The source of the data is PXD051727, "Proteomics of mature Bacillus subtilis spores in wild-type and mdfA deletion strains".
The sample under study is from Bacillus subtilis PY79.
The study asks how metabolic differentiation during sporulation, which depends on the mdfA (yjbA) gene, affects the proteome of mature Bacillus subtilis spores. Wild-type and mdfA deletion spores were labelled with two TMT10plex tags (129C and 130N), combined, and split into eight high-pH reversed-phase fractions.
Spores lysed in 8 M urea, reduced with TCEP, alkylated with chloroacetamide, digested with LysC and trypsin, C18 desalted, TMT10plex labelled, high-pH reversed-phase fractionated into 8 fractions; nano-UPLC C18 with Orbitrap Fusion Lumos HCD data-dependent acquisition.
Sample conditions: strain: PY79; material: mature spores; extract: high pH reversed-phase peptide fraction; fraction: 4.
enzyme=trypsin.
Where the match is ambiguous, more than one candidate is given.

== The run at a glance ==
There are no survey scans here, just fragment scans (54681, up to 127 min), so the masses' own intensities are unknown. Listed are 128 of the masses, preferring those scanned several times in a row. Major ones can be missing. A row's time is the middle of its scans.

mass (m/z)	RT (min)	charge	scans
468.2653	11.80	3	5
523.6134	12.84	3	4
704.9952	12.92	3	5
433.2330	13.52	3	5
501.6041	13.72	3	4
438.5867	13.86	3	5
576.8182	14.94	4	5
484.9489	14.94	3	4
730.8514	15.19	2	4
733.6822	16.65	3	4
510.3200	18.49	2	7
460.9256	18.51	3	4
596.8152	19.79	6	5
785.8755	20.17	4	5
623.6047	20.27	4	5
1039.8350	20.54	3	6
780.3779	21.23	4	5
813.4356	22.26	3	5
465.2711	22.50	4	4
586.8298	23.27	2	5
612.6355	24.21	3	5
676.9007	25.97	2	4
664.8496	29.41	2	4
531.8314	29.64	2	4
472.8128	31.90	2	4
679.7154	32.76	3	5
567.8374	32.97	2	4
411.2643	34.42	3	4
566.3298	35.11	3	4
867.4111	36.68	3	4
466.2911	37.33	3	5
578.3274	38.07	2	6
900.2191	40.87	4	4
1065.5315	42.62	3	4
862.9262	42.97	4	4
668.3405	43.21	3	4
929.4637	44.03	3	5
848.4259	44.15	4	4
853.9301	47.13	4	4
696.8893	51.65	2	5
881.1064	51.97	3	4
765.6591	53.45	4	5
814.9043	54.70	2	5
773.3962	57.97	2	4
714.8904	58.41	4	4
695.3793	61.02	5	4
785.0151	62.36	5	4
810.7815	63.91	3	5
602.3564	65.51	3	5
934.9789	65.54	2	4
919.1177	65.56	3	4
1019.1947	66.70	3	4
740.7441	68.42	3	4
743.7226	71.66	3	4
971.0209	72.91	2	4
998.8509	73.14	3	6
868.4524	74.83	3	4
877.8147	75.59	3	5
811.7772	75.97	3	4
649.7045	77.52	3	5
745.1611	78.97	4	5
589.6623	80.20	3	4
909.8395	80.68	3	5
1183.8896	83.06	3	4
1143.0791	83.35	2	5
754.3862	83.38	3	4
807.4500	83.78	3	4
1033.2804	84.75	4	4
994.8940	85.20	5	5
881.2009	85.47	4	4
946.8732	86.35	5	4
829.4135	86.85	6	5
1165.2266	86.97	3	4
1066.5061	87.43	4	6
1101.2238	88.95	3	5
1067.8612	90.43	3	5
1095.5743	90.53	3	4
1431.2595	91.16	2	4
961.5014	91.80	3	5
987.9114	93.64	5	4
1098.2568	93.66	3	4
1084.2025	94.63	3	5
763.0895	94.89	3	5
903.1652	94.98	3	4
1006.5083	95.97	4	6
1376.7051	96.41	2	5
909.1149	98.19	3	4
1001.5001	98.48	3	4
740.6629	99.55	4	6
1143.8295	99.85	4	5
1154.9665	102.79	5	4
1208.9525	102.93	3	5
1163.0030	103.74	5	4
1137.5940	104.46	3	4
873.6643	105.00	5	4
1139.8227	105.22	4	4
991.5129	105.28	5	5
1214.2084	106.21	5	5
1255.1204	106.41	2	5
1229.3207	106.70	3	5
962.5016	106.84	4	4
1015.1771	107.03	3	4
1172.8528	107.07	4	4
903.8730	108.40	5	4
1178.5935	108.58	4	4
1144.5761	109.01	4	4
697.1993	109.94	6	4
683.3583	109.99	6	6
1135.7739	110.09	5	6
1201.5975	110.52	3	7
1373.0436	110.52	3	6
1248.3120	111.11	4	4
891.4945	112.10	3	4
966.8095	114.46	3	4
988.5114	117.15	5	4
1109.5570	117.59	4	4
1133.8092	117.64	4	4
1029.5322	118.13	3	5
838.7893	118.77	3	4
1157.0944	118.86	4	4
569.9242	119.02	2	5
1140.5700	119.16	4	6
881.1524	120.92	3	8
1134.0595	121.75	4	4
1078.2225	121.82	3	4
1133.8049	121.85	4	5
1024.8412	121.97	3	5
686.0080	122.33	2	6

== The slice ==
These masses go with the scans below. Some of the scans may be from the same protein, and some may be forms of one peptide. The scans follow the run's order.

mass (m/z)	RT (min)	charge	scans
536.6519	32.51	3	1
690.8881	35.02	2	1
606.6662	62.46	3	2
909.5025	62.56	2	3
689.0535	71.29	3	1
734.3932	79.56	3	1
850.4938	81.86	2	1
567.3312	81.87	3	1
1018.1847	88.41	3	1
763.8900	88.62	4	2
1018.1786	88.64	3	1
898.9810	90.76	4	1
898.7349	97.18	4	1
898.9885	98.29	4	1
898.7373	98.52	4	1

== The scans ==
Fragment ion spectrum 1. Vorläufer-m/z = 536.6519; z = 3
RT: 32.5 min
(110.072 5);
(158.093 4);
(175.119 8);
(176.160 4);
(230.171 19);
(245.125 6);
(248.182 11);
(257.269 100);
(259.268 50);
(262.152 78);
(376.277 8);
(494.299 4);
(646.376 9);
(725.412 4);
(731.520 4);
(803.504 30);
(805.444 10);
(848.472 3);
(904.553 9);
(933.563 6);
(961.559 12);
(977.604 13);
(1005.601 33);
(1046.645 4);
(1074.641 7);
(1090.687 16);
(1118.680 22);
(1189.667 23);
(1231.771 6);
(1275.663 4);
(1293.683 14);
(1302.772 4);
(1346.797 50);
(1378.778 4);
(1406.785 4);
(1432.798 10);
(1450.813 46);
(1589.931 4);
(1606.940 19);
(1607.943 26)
Peak identities: 158.093 y1-17; 175.119 y1; 230.171 intact tag; 245.125 y2-17; 262.152 y2; 494.299 b5-18^2; 803.504 b3; 805.444 y7; 904.553 b4; 977.604 a5; 1005.601 b5; 1090.687 a6; 1118.680 b6; 1231.771 b7; 1346.797 b8; 1607.943 parent
Assignment: [TMT6plex]-TK[TMT6plex]DTTIIDSR (0.99)
From: Glutathione hydrolase proenzyme (ggt, P54422)

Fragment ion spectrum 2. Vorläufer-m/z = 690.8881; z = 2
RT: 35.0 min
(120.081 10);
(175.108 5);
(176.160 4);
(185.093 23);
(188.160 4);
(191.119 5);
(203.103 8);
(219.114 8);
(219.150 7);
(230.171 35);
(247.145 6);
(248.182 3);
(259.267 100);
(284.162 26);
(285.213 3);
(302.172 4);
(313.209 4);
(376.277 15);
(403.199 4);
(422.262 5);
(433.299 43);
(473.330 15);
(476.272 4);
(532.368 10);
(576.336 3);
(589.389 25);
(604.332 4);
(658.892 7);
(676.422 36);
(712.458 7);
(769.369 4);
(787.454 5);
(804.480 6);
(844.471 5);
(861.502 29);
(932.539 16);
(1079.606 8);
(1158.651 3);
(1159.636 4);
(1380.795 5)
Peak identities: 120.081 F immonium; 175.108 a2; 185.093 b2-18; 191.119 internal FA-28; 203.103 b2; 219.114 internal FA; 219.150 internal VF-28; 230.171 intact tag; 247.145 internal VF; 284.162 b3-18; 302.172 b3; 376.277 y1; 433.299 y2; 532.368 y3; 589.389 y4; 676.422 y5; 787.454 y6-17; 804.480 y6; 844.471 y7-17; 861.502 y7; 932.539 y8; 1079.606 y9
Assignment: TTVFAGQSGVGK[TMT6plex] (0.99)
From: Small ribosomal subunit biogenesis GTPase RsgA (rsgA, O34530)

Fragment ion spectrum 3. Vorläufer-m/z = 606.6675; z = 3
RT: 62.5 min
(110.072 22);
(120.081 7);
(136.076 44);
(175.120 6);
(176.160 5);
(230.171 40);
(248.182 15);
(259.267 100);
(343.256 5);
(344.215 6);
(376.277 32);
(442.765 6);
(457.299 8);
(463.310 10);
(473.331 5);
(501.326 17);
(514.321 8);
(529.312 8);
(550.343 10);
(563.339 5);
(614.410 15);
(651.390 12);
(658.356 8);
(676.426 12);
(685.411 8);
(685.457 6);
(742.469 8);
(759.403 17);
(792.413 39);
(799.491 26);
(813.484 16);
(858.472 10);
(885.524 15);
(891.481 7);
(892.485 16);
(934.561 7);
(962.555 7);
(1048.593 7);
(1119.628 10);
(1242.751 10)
Peak identities: 136.076 Y immonium; 230.171 intact tag; 344.215 b1; 376.277 y1; 457.299 b2; 463.310 y2; 514.321 b3; 550.343 y3; 651.390 y4; 792.413 b5; 891.481 b6
Assignment: [TMT6plex]-NIGYDVYLTSSK[TMT6plex] (0.90)
From: Small ribosomal subunit biogenesis GTPase RsgA (rsgA, O34530)

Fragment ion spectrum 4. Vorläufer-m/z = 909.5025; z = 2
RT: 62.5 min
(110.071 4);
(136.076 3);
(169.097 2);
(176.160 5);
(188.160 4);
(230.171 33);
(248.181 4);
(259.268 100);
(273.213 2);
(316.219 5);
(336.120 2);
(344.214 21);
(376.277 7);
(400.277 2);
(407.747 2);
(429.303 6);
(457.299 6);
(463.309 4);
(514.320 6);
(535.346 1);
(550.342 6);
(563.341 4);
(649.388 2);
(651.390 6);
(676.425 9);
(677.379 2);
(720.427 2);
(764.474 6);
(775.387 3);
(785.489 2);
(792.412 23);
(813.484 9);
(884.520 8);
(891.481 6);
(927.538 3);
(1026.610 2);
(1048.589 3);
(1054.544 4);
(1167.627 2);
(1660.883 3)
Same neutral mass as scan 3, in a different charge state and at about the same time. Shared peaks include scan 3's b2, b3, b5, b6, y1, y2, y3 and y4.
Peak identities: 136.076 Y immonium; 230.171 intact tag; 316.219 a1; 336.120 internal GYD; 344.214 b1; 376.277 y1; 429.303 a2; 457.299 b2; 463.309 y2; 514.320 b3; 550.342 y3; 649.388 a4; 651.390 y4; 677.379 b4; 764.474 y5; 775.387 b5-17; 792.412 b5; 891.481 b6; 927.538 y6; 1026.610 y7; 1054.544 b7; 1167.627 b8
Assignment: [TMT6plex]-NIGYDVYLTSSK[TMT6plex] (0.99)
From: Small ribosomal subunit biogenesis GTPase RsgA (rsgA, O34530)

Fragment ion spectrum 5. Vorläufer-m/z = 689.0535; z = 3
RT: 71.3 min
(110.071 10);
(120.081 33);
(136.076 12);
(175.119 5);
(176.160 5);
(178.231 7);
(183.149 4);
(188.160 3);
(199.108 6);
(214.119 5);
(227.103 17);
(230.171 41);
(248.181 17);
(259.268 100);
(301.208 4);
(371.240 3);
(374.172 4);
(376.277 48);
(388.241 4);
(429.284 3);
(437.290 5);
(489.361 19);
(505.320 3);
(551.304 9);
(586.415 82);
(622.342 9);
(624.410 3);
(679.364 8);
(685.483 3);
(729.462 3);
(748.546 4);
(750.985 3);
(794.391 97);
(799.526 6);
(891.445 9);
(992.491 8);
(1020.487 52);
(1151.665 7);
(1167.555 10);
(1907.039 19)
Peak identities: 120.081 F immonium; 136.076 Y immonium; 199.108 internal PE-28; 214.119 internal VN; 227.103 internal PE; 230.171 intact tag; 301.208 b1; 374.172 internal PEF; 376.277 y1; 388.241 b2; 489.361 y2; 551.304 b3; 586.415 y3; 622.342 b4; 679.364 b5; 685.483 y4; 794.391 b6; 799.526 y5; 891.445 b7; 992.491 a8; 1020.487 b8; 1167.555 b9
Assignment: [TMT6plex]-ASYAGDPEFVNVPLK[TMT6plex] (0.99)
From: Glutathione hydrolase proenzyme (ggt, P54422)

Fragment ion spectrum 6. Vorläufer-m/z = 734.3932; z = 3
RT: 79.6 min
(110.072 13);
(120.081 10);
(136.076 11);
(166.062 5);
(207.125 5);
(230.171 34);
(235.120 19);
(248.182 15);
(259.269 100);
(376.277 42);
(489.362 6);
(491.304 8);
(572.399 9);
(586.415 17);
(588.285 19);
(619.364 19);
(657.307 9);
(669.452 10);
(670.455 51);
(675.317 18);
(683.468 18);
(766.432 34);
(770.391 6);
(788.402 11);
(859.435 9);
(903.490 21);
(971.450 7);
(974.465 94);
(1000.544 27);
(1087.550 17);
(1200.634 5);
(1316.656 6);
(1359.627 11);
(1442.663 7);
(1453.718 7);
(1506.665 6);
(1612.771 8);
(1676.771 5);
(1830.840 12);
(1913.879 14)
Peak identities: 110.072 H immonium; 120.081 F immonium; 207.125 internal PH-28; 230.171 intact tag; 235.120 internal PH; 376.277 y1; 491.304 y2; 588.285 b3; 619.364 y3; 657.307 b4-18; 675.317 b4; 766.432 y4; 770.391 b5-18; 788.402 b5; 859.435 b6; 903.490 y5; 974.465 b7; 1000.544 y6; 1087.550 b8; 1200.634 b9
Assignment: [TMT6plex]-DQDSLADIIPHFQDK[TMT6plex] picked at isotope +1 (0.99)
From: Small ribosomal subunit biogenesis GTPase RsgA (rsgA, O34530)

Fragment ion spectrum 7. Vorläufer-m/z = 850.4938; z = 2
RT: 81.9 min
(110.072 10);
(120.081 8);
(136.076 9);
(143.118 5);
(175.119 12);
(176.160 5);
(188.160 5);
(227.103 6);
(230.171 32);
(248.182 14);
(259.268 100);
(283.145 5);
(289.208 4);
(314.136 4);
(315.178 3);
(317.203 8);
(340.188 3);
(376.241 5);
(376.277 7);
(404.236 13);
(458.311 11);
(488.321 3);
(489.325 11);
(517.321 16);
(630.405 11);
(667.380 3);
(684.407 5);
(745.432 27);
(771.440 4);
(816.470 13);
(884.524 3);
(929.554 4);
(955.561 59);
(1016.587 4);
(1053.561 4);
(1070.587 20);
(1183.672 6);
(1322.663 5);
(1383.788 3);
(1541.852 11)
Peak identities: 175.119 y1; 227.103 internal PE; 230.171 intact tag; 289.208 a1; 314.136 internal SPE; 317.203 b1; 340.188 internal PEL; 376.241 a2; 404.236 b2; 458.311 y4; 489.325 a3; 517.321 b3; 630.405 b4; 667.380 y6-17; 684.407 y6; 745.432 b5; 771.440 y7; 816.470 b6; 884.524 y8; 929.554 b7; 955.561 y9; 1016.587 b8; 1053.561 y10-17; 1070.587 y10; 1183.672 y11; 1383.788 y13
Assignment: [TMT6plex]-SSLLN[Deamidated]AISPELGLR (0.99)
From: Small ribosomal subunit biogenesis GTPase RsgA (rsgA, O34530)

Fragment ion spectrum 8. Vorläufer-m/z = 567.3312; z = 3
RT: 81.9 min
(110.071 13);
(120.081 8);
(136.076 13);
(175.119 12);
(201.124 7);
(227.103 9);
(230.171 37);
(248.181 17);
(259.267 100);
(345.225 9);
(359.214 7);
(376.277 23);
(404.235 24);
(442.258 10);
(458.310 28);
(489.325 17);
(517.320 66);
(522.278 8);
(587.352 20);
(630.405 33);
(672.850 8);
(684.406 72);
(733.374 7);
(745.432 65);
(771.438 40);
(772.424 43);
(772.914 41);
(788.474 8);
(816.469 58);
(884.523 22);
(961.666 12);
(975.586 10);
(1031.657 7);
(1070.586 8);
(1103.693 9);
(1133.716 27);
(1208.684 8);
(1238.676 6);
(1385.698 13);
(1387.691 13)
Same neutral mass as scan 7, at another charge and at about the same time. Shared peaks include scan 7's b5, b6, y1, y4, y6, y7, y8 and y10.
Peak identities: 175.119 y1; 201.124 internal SL; 227.103 internal PE; 230.171 intact tag; 345.225 y3; 404.235 b2; 458.310 y4; 489.325 a3; 517.320 b3; 587.352 y5; 630.405 b4; 684.406 y6; 745.432 b5; 771.438 y7; 788.474 a6; 816.469 b6; 884.523 y8; 1070.586 y10
Assignment: [TMT6plex]-SSLLN[Deamidated]AISPELGLR (0.99)
From: Small ribosomal subunit biogenesis GTPase RsgA (rsgA, O34530)

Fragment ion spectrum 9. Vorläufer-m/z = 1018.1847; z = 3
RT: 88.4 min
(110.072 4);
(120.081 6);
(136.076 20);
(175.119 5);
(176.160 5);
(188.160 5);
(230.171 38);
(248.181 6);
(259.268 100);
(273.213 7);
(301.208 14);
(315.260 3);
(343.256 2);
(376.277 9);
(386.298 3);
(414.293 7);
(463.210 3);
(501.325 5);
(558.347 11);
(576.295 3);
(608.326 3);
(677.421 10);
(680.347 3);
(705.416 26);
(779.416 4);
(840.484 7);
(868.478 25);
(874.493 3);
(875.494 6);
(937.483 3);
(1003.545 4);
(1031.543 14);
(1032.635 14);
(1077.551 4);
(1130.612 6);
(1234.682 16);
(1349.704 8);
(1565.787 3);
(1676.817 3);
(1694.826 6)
Peak identities: 120.081 F immonium; 136.076 Y immonium; 175.119 y1; 230.171 intact tag; 273.213 a1; 301.208 b1; 386.298 a2; 414.293 b2; 463.210 y3; 501.325 b3; 558.347 b4; 576.295 y4; 677.421 a5; 705.416 b5; 840.484 a6; 868.478 b6; 1003.545 a7; 1031.543 b7; 1130.612 b8; 1234.682 y8; 1349.704 y9; 1565.787 y11; 1676.817 y12-18; 1694.826 y12
Assignment: [TMT6plex]-ALSGFYYVLDESEDSDK[TMT6plex]VIQC[Carbamidomethyl]R (0.99)
From: Small ribosomal subunit biogenesis GTPase RsgA (rsgA, O34530)

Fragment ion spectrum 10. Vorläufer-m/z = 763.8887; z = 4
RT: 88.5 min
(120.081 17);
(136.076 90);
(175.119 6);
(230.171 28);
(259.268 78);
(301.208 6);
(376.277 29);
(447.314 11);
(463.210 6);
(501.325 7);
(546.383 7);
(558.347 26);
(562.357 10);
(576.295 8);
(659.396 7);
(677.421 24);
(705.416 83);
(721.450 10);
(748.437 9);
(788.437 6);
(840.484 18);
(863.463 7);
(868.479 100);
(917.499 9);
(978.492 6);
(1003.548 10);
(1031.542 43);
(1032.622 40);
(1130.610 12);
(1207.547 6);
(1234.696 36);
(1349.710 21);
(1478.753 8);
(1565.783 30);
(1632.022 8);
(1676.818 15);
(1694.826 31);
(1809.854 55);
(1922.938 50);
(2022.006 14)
Same neutral mass as scan 9, in a different charge state and at about the same time. The peaks in common include scan 9's b7, b8, y1, y3, y4, y9, y11 and y12.
Peak identities: 120.081 F immonium; 136.076 Y immonium; 175.119 y1; 230.171 intact tag; 301.208 b1; 463.210 y3; 501.325 b3; 558.347 b4; 576.295 y4; 659.396 internal SDK[TMT6plex]V; 677.421 a5; 705.416 b5; 840.484 a6; 868.479 b6; 1003.548 a7; 1031.542 b7; 1032.622 y6; 1130.610 b8; 1349.710 y9; 1478.753 y10; 1565.783 y11; 1676.818 y12-18; 1694.826 y12; 1809.854 y13; 1922.938 y14; 2022.006 y15
Assignment: [TMT6plex]-ALSGFYYVLDESEDSDK[TMT6plex]VIQC[Carbamidomethyl]R (0.99)
From: Small ribosomal subunit biogenesis GTPase RsgA (rsgA, O34530)

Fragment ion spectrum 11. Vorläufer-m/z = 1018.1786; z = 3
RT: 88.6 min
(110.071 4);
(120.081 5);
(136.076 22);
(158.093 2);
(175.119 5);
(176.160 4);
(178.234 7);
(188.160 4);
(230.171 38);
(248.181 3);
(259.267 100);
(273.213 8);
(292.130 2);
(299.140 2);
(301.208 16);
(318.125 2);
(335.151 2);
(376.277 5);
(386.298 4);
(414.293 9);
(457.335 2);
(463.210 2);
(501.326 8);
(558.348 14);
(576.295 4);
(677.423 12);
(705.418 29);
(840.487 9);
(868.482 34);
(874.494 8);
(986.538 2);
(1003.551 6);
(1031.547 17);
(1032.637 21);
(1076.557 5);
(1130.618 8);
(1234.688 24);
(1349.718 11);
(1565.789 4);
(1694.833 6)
Same neutral mass as scan 10, at another charge and at about the same time. The peaks in common include scan 10's b8, y1, y3, y4, y6, y9, y11 and y12.
Peak identities: 120.081 F immonium; 136.076 Y immonium; 158.093 y1-17; 175.119 y1; 230.171 intact tag; 273.213 a1; 292.130 internal SGF; 301.208 b1; 318.125 y2-17; 335.151 y2; 386.298 a2; 414.293 b2; 457.335 internal K[TMT6plex]V; 463.210 y3; 501.326 b3; 558.348 b4; 576.295 y4; 677.423 a5; 705.418 b5; 840.487 a6; 868.482 b6; 1003.551 a7; 1031.547 b7; 1032.637 y6; 1130.618 b8; 1234.688 y8; 1349.718 y9; 1565.789 y11; 1694.833 y12
Assignment: [TMT6plex]-ALSGFYYVLDESEDSDK[TMT6plex]VIQC[Carbamidomethyl]R (0.99)
From: Small ribosomal subunit biogenesis GTPase RsgA (rsgA, O34530)

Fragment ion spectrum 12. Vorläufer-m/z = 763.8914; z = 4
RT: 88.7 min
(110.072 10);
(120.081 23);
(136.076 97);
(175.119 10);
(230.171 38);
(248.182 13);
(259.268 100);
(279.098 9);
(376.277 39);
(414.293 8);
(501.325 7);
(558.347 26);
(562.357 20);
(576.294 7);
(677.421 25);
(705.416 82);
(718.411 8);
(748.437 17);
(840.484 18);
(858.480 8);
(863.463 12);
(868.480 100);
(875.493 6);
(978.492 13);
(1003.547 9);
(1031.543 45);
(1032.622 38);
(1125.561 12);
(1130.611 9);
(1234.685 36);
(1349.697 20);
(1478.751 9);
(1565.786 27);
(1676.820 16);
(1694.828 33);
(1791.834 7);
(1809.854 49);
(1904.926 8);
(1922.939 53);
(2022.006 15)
The same neutral mass as scan 9, at another charge and at about the same time. The peaks in common include scan 9's b7, b8, y1, y4, y8, y9, y11 and y12.
Peak identities: 120.081 F immonium; 136.076 Y immonium; 175.119 y1; 230.171 intact tag; 414.293 b2; 501.325 b3; 558.347 b4; 576.294 y4; 677.421 a5; 705.416 b5; 840.484 a6; 868.480 b6; 1003.547 a7; 1031.543 b7; 1032.622 y6; 1130.611 b8; 1234.685 y8; 1349.697 y9; 1478.751 y10; 1565.786 y11; 1676.820 y12-18; 1694.828 y12; 1791.834 y13-18; 1809.854 y13; 1904.926 y14-18; 1922.939 y14; 2022.006 y15
Assignment: [TMT6plex]-ALSGFYYVLDESEDSDK[TMT6plex]VIQC[Carbamidomethyl]R (0.99)
From: Small ribosomal subunit biogenesis GTPase RsgA (rsgA, O34530)

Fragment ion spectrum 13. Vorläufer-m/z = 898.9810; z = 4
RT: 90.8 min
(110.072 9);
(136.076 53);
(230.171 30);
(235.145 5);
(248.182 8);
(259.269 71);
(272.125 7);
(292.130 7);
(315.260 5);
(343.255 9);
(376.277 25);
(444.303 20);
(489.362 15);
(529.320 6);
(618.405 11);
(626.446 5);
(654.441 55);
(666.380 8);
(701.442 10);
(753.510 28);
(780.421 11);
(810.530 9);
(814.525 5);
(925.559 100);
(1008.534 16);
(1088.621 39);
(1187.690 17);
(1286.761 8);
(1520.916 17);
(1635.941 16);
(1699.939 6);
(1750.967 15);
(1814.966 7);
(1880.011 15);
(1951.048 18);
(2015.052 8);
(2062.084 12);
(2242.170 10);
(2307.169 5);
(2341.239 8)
Peak identities: 136.076 Y immonium; 230.171 intact tag; 272.125 internal VGD; 292.130 internal YQ; 315.260 a1; 343.255 b1; 376.277 y1; 444.303 b2; 489.362 y2; 618.405 y3; 626.446 a4; 654.441 b4; 701.442 y4-64; 753.510 b5; 810.530 b6; 814.525 y5-64; 925.559 b7; 1088.621 b8; 1187.690 b9; 1286.761 b10; 1520.916 y9-64; 1635.941 y10-64; 1699.939 y10; 1750.967 y11-64; 1814.966 y11; 1880.011 y12-64; 1951.048 y13-64; 2015.052 y13; 2242.170 y15-64; 2341.239 y16-64
Assignment: [TMT6plex]-ITPLVGDYVVYQAEN[Deamidated]DK[TMT6plex]EGYLM[Oxidation]EIK[TMT6plex] picked at isotope +1 (0.70); or [TMT6plex]-ITPLVGDYVVYQ[Deamidated]AEN[Deamidated]DK[TMT6plex]EGYLM[Oxidation]EIK[TMT6plex] (0.20)
From: Small ribosomal subunit biogenesis GTPase RsgA (rsgA, O34530)

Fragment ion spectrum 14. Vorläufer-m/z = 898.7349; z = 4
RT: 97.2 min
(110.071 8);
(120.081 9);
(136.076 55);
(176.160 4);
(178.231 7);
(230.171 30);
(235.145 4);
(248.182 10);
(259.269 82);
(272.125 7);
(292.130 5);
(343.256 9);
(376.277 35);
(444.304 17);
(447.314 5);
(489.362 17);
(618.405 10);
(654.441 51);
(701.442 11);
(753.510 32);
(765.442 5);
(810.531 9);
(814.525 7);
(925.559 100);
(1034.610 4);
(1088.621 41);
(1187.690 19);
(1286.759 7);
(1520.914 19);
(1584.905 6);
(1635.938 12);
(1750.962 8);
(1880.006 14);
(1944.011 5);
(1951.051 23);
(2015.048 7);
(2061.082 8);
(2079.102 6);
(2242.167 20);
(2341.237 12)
Peak identities: 136.076 Y immonium; 230.171 intact tag; 272.125 internal VGD; 292.130 internal YQ; 343.256 b1; 376.277 y1; 444.304 b2; 489.362 y2; 618.405 y3; 654.441 b4; 701.442 y4-64; 753.510 b5; 765.442 y4; 810.531 b6; 814.525 y5-64; 925.559 b7; 1034.610 y7-64; 1088.621 b8; 1187.690 b9; 1286.759 b10; 1520.914 y9-64; 1584.905 y9; 1635.938 y10-64; 1750.962 y11-64; 1880.006 y12-64; 1944.011 y12; 1951.051 y13-64; 2015.048 y13; 2079.102 y14-64; 2242.167 y15-64; 2341.237 y16-64
Assignment: [TMT6plex]-ITPLVGDYVVYQAEN[Deamidated]N[Deamidated]K[TMT6plex]EGYLM[Oxidation]EIK[TMT6plex] (0.75); or [TMT6plex]-ITPLVGDYVVYQAENN[Deamidated]K[TMT6plex]EGYLM[Oxidation]EIK[TMT6plex] picked at isotope +1 (0.10); or [TMT6plex]-ITPLVGDYVVYQAEN[Deamidated]NK[TMT6plex]EGYLM[Oxidation]EIK[TMT6plex] picked at isotope +1 (0.05)
From: a variant or close relative of Small ribosomal subunit biogenesis GTPase RsgA (rsgA, O34530)

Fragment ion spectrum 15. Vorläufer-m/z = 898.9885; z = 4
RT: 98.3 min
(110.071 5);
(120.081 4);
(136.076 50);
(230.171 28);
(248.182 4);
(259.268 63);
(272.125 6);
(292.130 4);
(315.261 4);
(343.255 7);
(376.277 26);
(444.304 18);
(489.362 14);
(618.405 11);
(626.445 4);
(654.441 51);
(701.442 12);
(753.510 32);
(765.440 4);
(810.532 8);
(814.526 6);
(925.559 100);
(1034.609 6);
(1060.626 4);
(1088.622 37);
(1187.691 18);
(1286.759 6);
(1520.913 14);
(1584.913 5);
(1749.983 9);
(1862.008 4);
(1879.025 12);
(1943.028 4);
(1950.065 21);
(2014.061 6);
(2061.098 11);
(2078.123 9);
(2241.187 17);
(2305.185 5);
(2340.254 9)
Peak identities: 136.076 Y immonium; 230.171 intact tag; 272.125 internal VGD; 292.130 internal YQ; 315.261 a1; 343.255 b1; 376.277 y1; 444.304 b2; 489.362 y2; 618.405 y3; 626.445 a4; 654.441 b4; 701.442 y4-64; 753.510 b5; 765.440 y4; 810.532 b6; 814.526 y5-64; 925.559 b7; 1034.609 y7-64; 1060.626 a8; 1088.622 b8; 1187.691 b9; 1286.759 b10; 1520.913 y9-64; 1584.913 y9; 1749.983 y11-64; 1879.025 y12-64; 1943.028 y12; 1950.065 y13-64; 2014.061 y13; 2078.123 y14-64; 2241.187 y15-64; 2305.185 y15; 2340.254 y16-64
Assignment: [TMT6plex]-ITPLVGDYVVYQAENDK[TMT6plex]EGYLM[Oxidation]EIK[TMT6plex] picked at isotope +2 (0.98)
From: Small ribosomal subunit biogenesis GTPase RsgA (rsgA, O34530)

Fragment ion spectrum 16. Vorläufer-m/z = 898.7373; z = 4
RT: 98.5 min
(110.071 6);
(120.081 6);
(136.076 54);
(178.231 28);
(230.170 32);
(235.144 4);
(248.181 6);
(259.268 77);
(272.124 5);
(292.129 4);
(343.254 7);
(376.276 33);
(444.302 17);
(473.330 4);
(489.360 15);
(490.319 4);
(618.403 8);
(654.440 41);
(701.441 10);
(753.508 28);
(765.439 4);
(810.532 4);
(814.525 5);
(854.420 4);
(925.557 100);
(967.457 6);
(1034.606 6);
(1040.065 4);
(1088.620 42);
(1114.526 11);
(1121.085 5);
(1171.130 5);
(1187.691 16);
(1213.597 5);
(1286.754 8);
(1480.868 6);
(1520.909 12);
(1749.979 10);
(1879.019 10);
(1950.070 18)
Peak identities: 136.076 Y immonium; 230.170 intact tag; 272.124 internal VGD; 292.129 internal YQ; 343.254 b1; 376.276 y1; 444.302 b2; 489.360 y2; 618.403 y3; 654.440 b4; 701.441 y4-64; 753.508 b5; 765.439 y4; 810.532 b6; 814.525 y5-64; 925.557 b7; 1034.606 y7-64; 1088.620 b8; 1187.691 b9; 1286.754 b10; 1520.909 y9-64; 1749.979 y11-64; 1879.019 y12-64; 1950.070 y13-64
Assignment: [TMT6plex]-ITPLVGDYVVYQAENDK[TMT6plex]EGYLM[Oxidation]EIK[TMT6plex] picked at isotope +1 (0.90); or [TMT6plex]-ITPLVGDYVVYQAEN[Deamidated]DK[TMT6plex]EGYLM[Oxidation]EIK[TMT6plex] (0.10)
From: Small ribosomal subunit biogenesis GTPase RsgA (rsgA, O34530)

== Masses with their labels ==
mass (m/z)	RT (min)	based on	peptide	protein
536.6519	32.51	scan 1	[TMT6plex]-TK[TMT6plex]DTTIIDSR	ggt
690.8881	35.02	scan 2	TTVFAGQSGVGK[TMT6plex]	rsgA
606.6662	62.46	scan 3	[TMT6plex]-NIGYDVYLTSSK[TMT6plex]	rsgA
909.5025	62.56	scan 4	[TMT6plex]-NIGYDVYLTSSK[TMT6plex]	rsgA
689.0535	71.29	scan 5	[TMT6plex]-ASYAGDPEFVNVPLK[TMT6plex]	ggt
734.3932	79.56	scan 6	[TMT6plex]-DQDSLADIIPHFQDK[TMT6plex] picked at isotope +1	rsgA
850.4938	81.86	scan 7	[TMT6plex]-SSLLN[Deamidated]AISPELGLR	rsgA
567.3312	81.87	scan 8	[TMT6plex]-SSLLN[Deamidated]AISPELGLR	rsgA
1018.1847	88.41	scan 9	[TMT6plex]-ALSGFYYVLDESEDSDK[TMT6plex]VIQC[Carbamidomethyl]R	rsgA
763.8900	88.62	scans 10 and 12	[TMT6plex]-ALSGFYYVLDESEDSDK[TMT6plex]VIQC[Carbamidomethyl]R	rsgA
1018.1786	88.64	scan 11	[TMT6plex]-ALSGFYYVLDESEDSDK[TMT6plex]VIQC[Carbamidomethyl]R	rsgA
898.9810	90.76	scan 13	[TMT6plex]-ITPLVGDYVVYQAEN[Deamidated]DK[TMT6plex]EGYLM[Oxidation]EIK[TMT6plex] picked at isotope +1 (uncertain)	rsgA
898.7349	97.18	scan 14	[TMT6plex]-ITPLVGDYVVYQAEN[Deamidated]N[Deamidated]K[TMT6plex]EGYLM[Oxidation]EIK[TMT6plex] (uncertain)	a variant or close relative of rsgA
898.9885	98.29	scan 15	[TMT6plex]-ITPLVGDYVVYQAENDK[TMT6plex]EGYLM[Oxidation]EIK[TMT6plex] picked at isotope +2	rsgA
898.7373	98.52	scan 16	[TMT6plex]-ITPLVGDYVVYQAENDK[TMT6plex]EGYLM[Oxidation]EIK[TMT6plex] picked at isotope +1	rsgA

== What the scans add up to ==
- Scans 1 and 5: 2 peptides of Glutathione hydrolase proenzyme (ggt, P54422). These scans cover residues 104-113 and 336-350 of its 587 residues.
- Scans 2, 3, 4, 6, 7, 8, 9, 10, 11, 12, 13, 14, 15 and 16: 7 peptides of Small ribosomal subunit biogenesis GTPase RsgA (rsgA, O34530) or of its close relatives.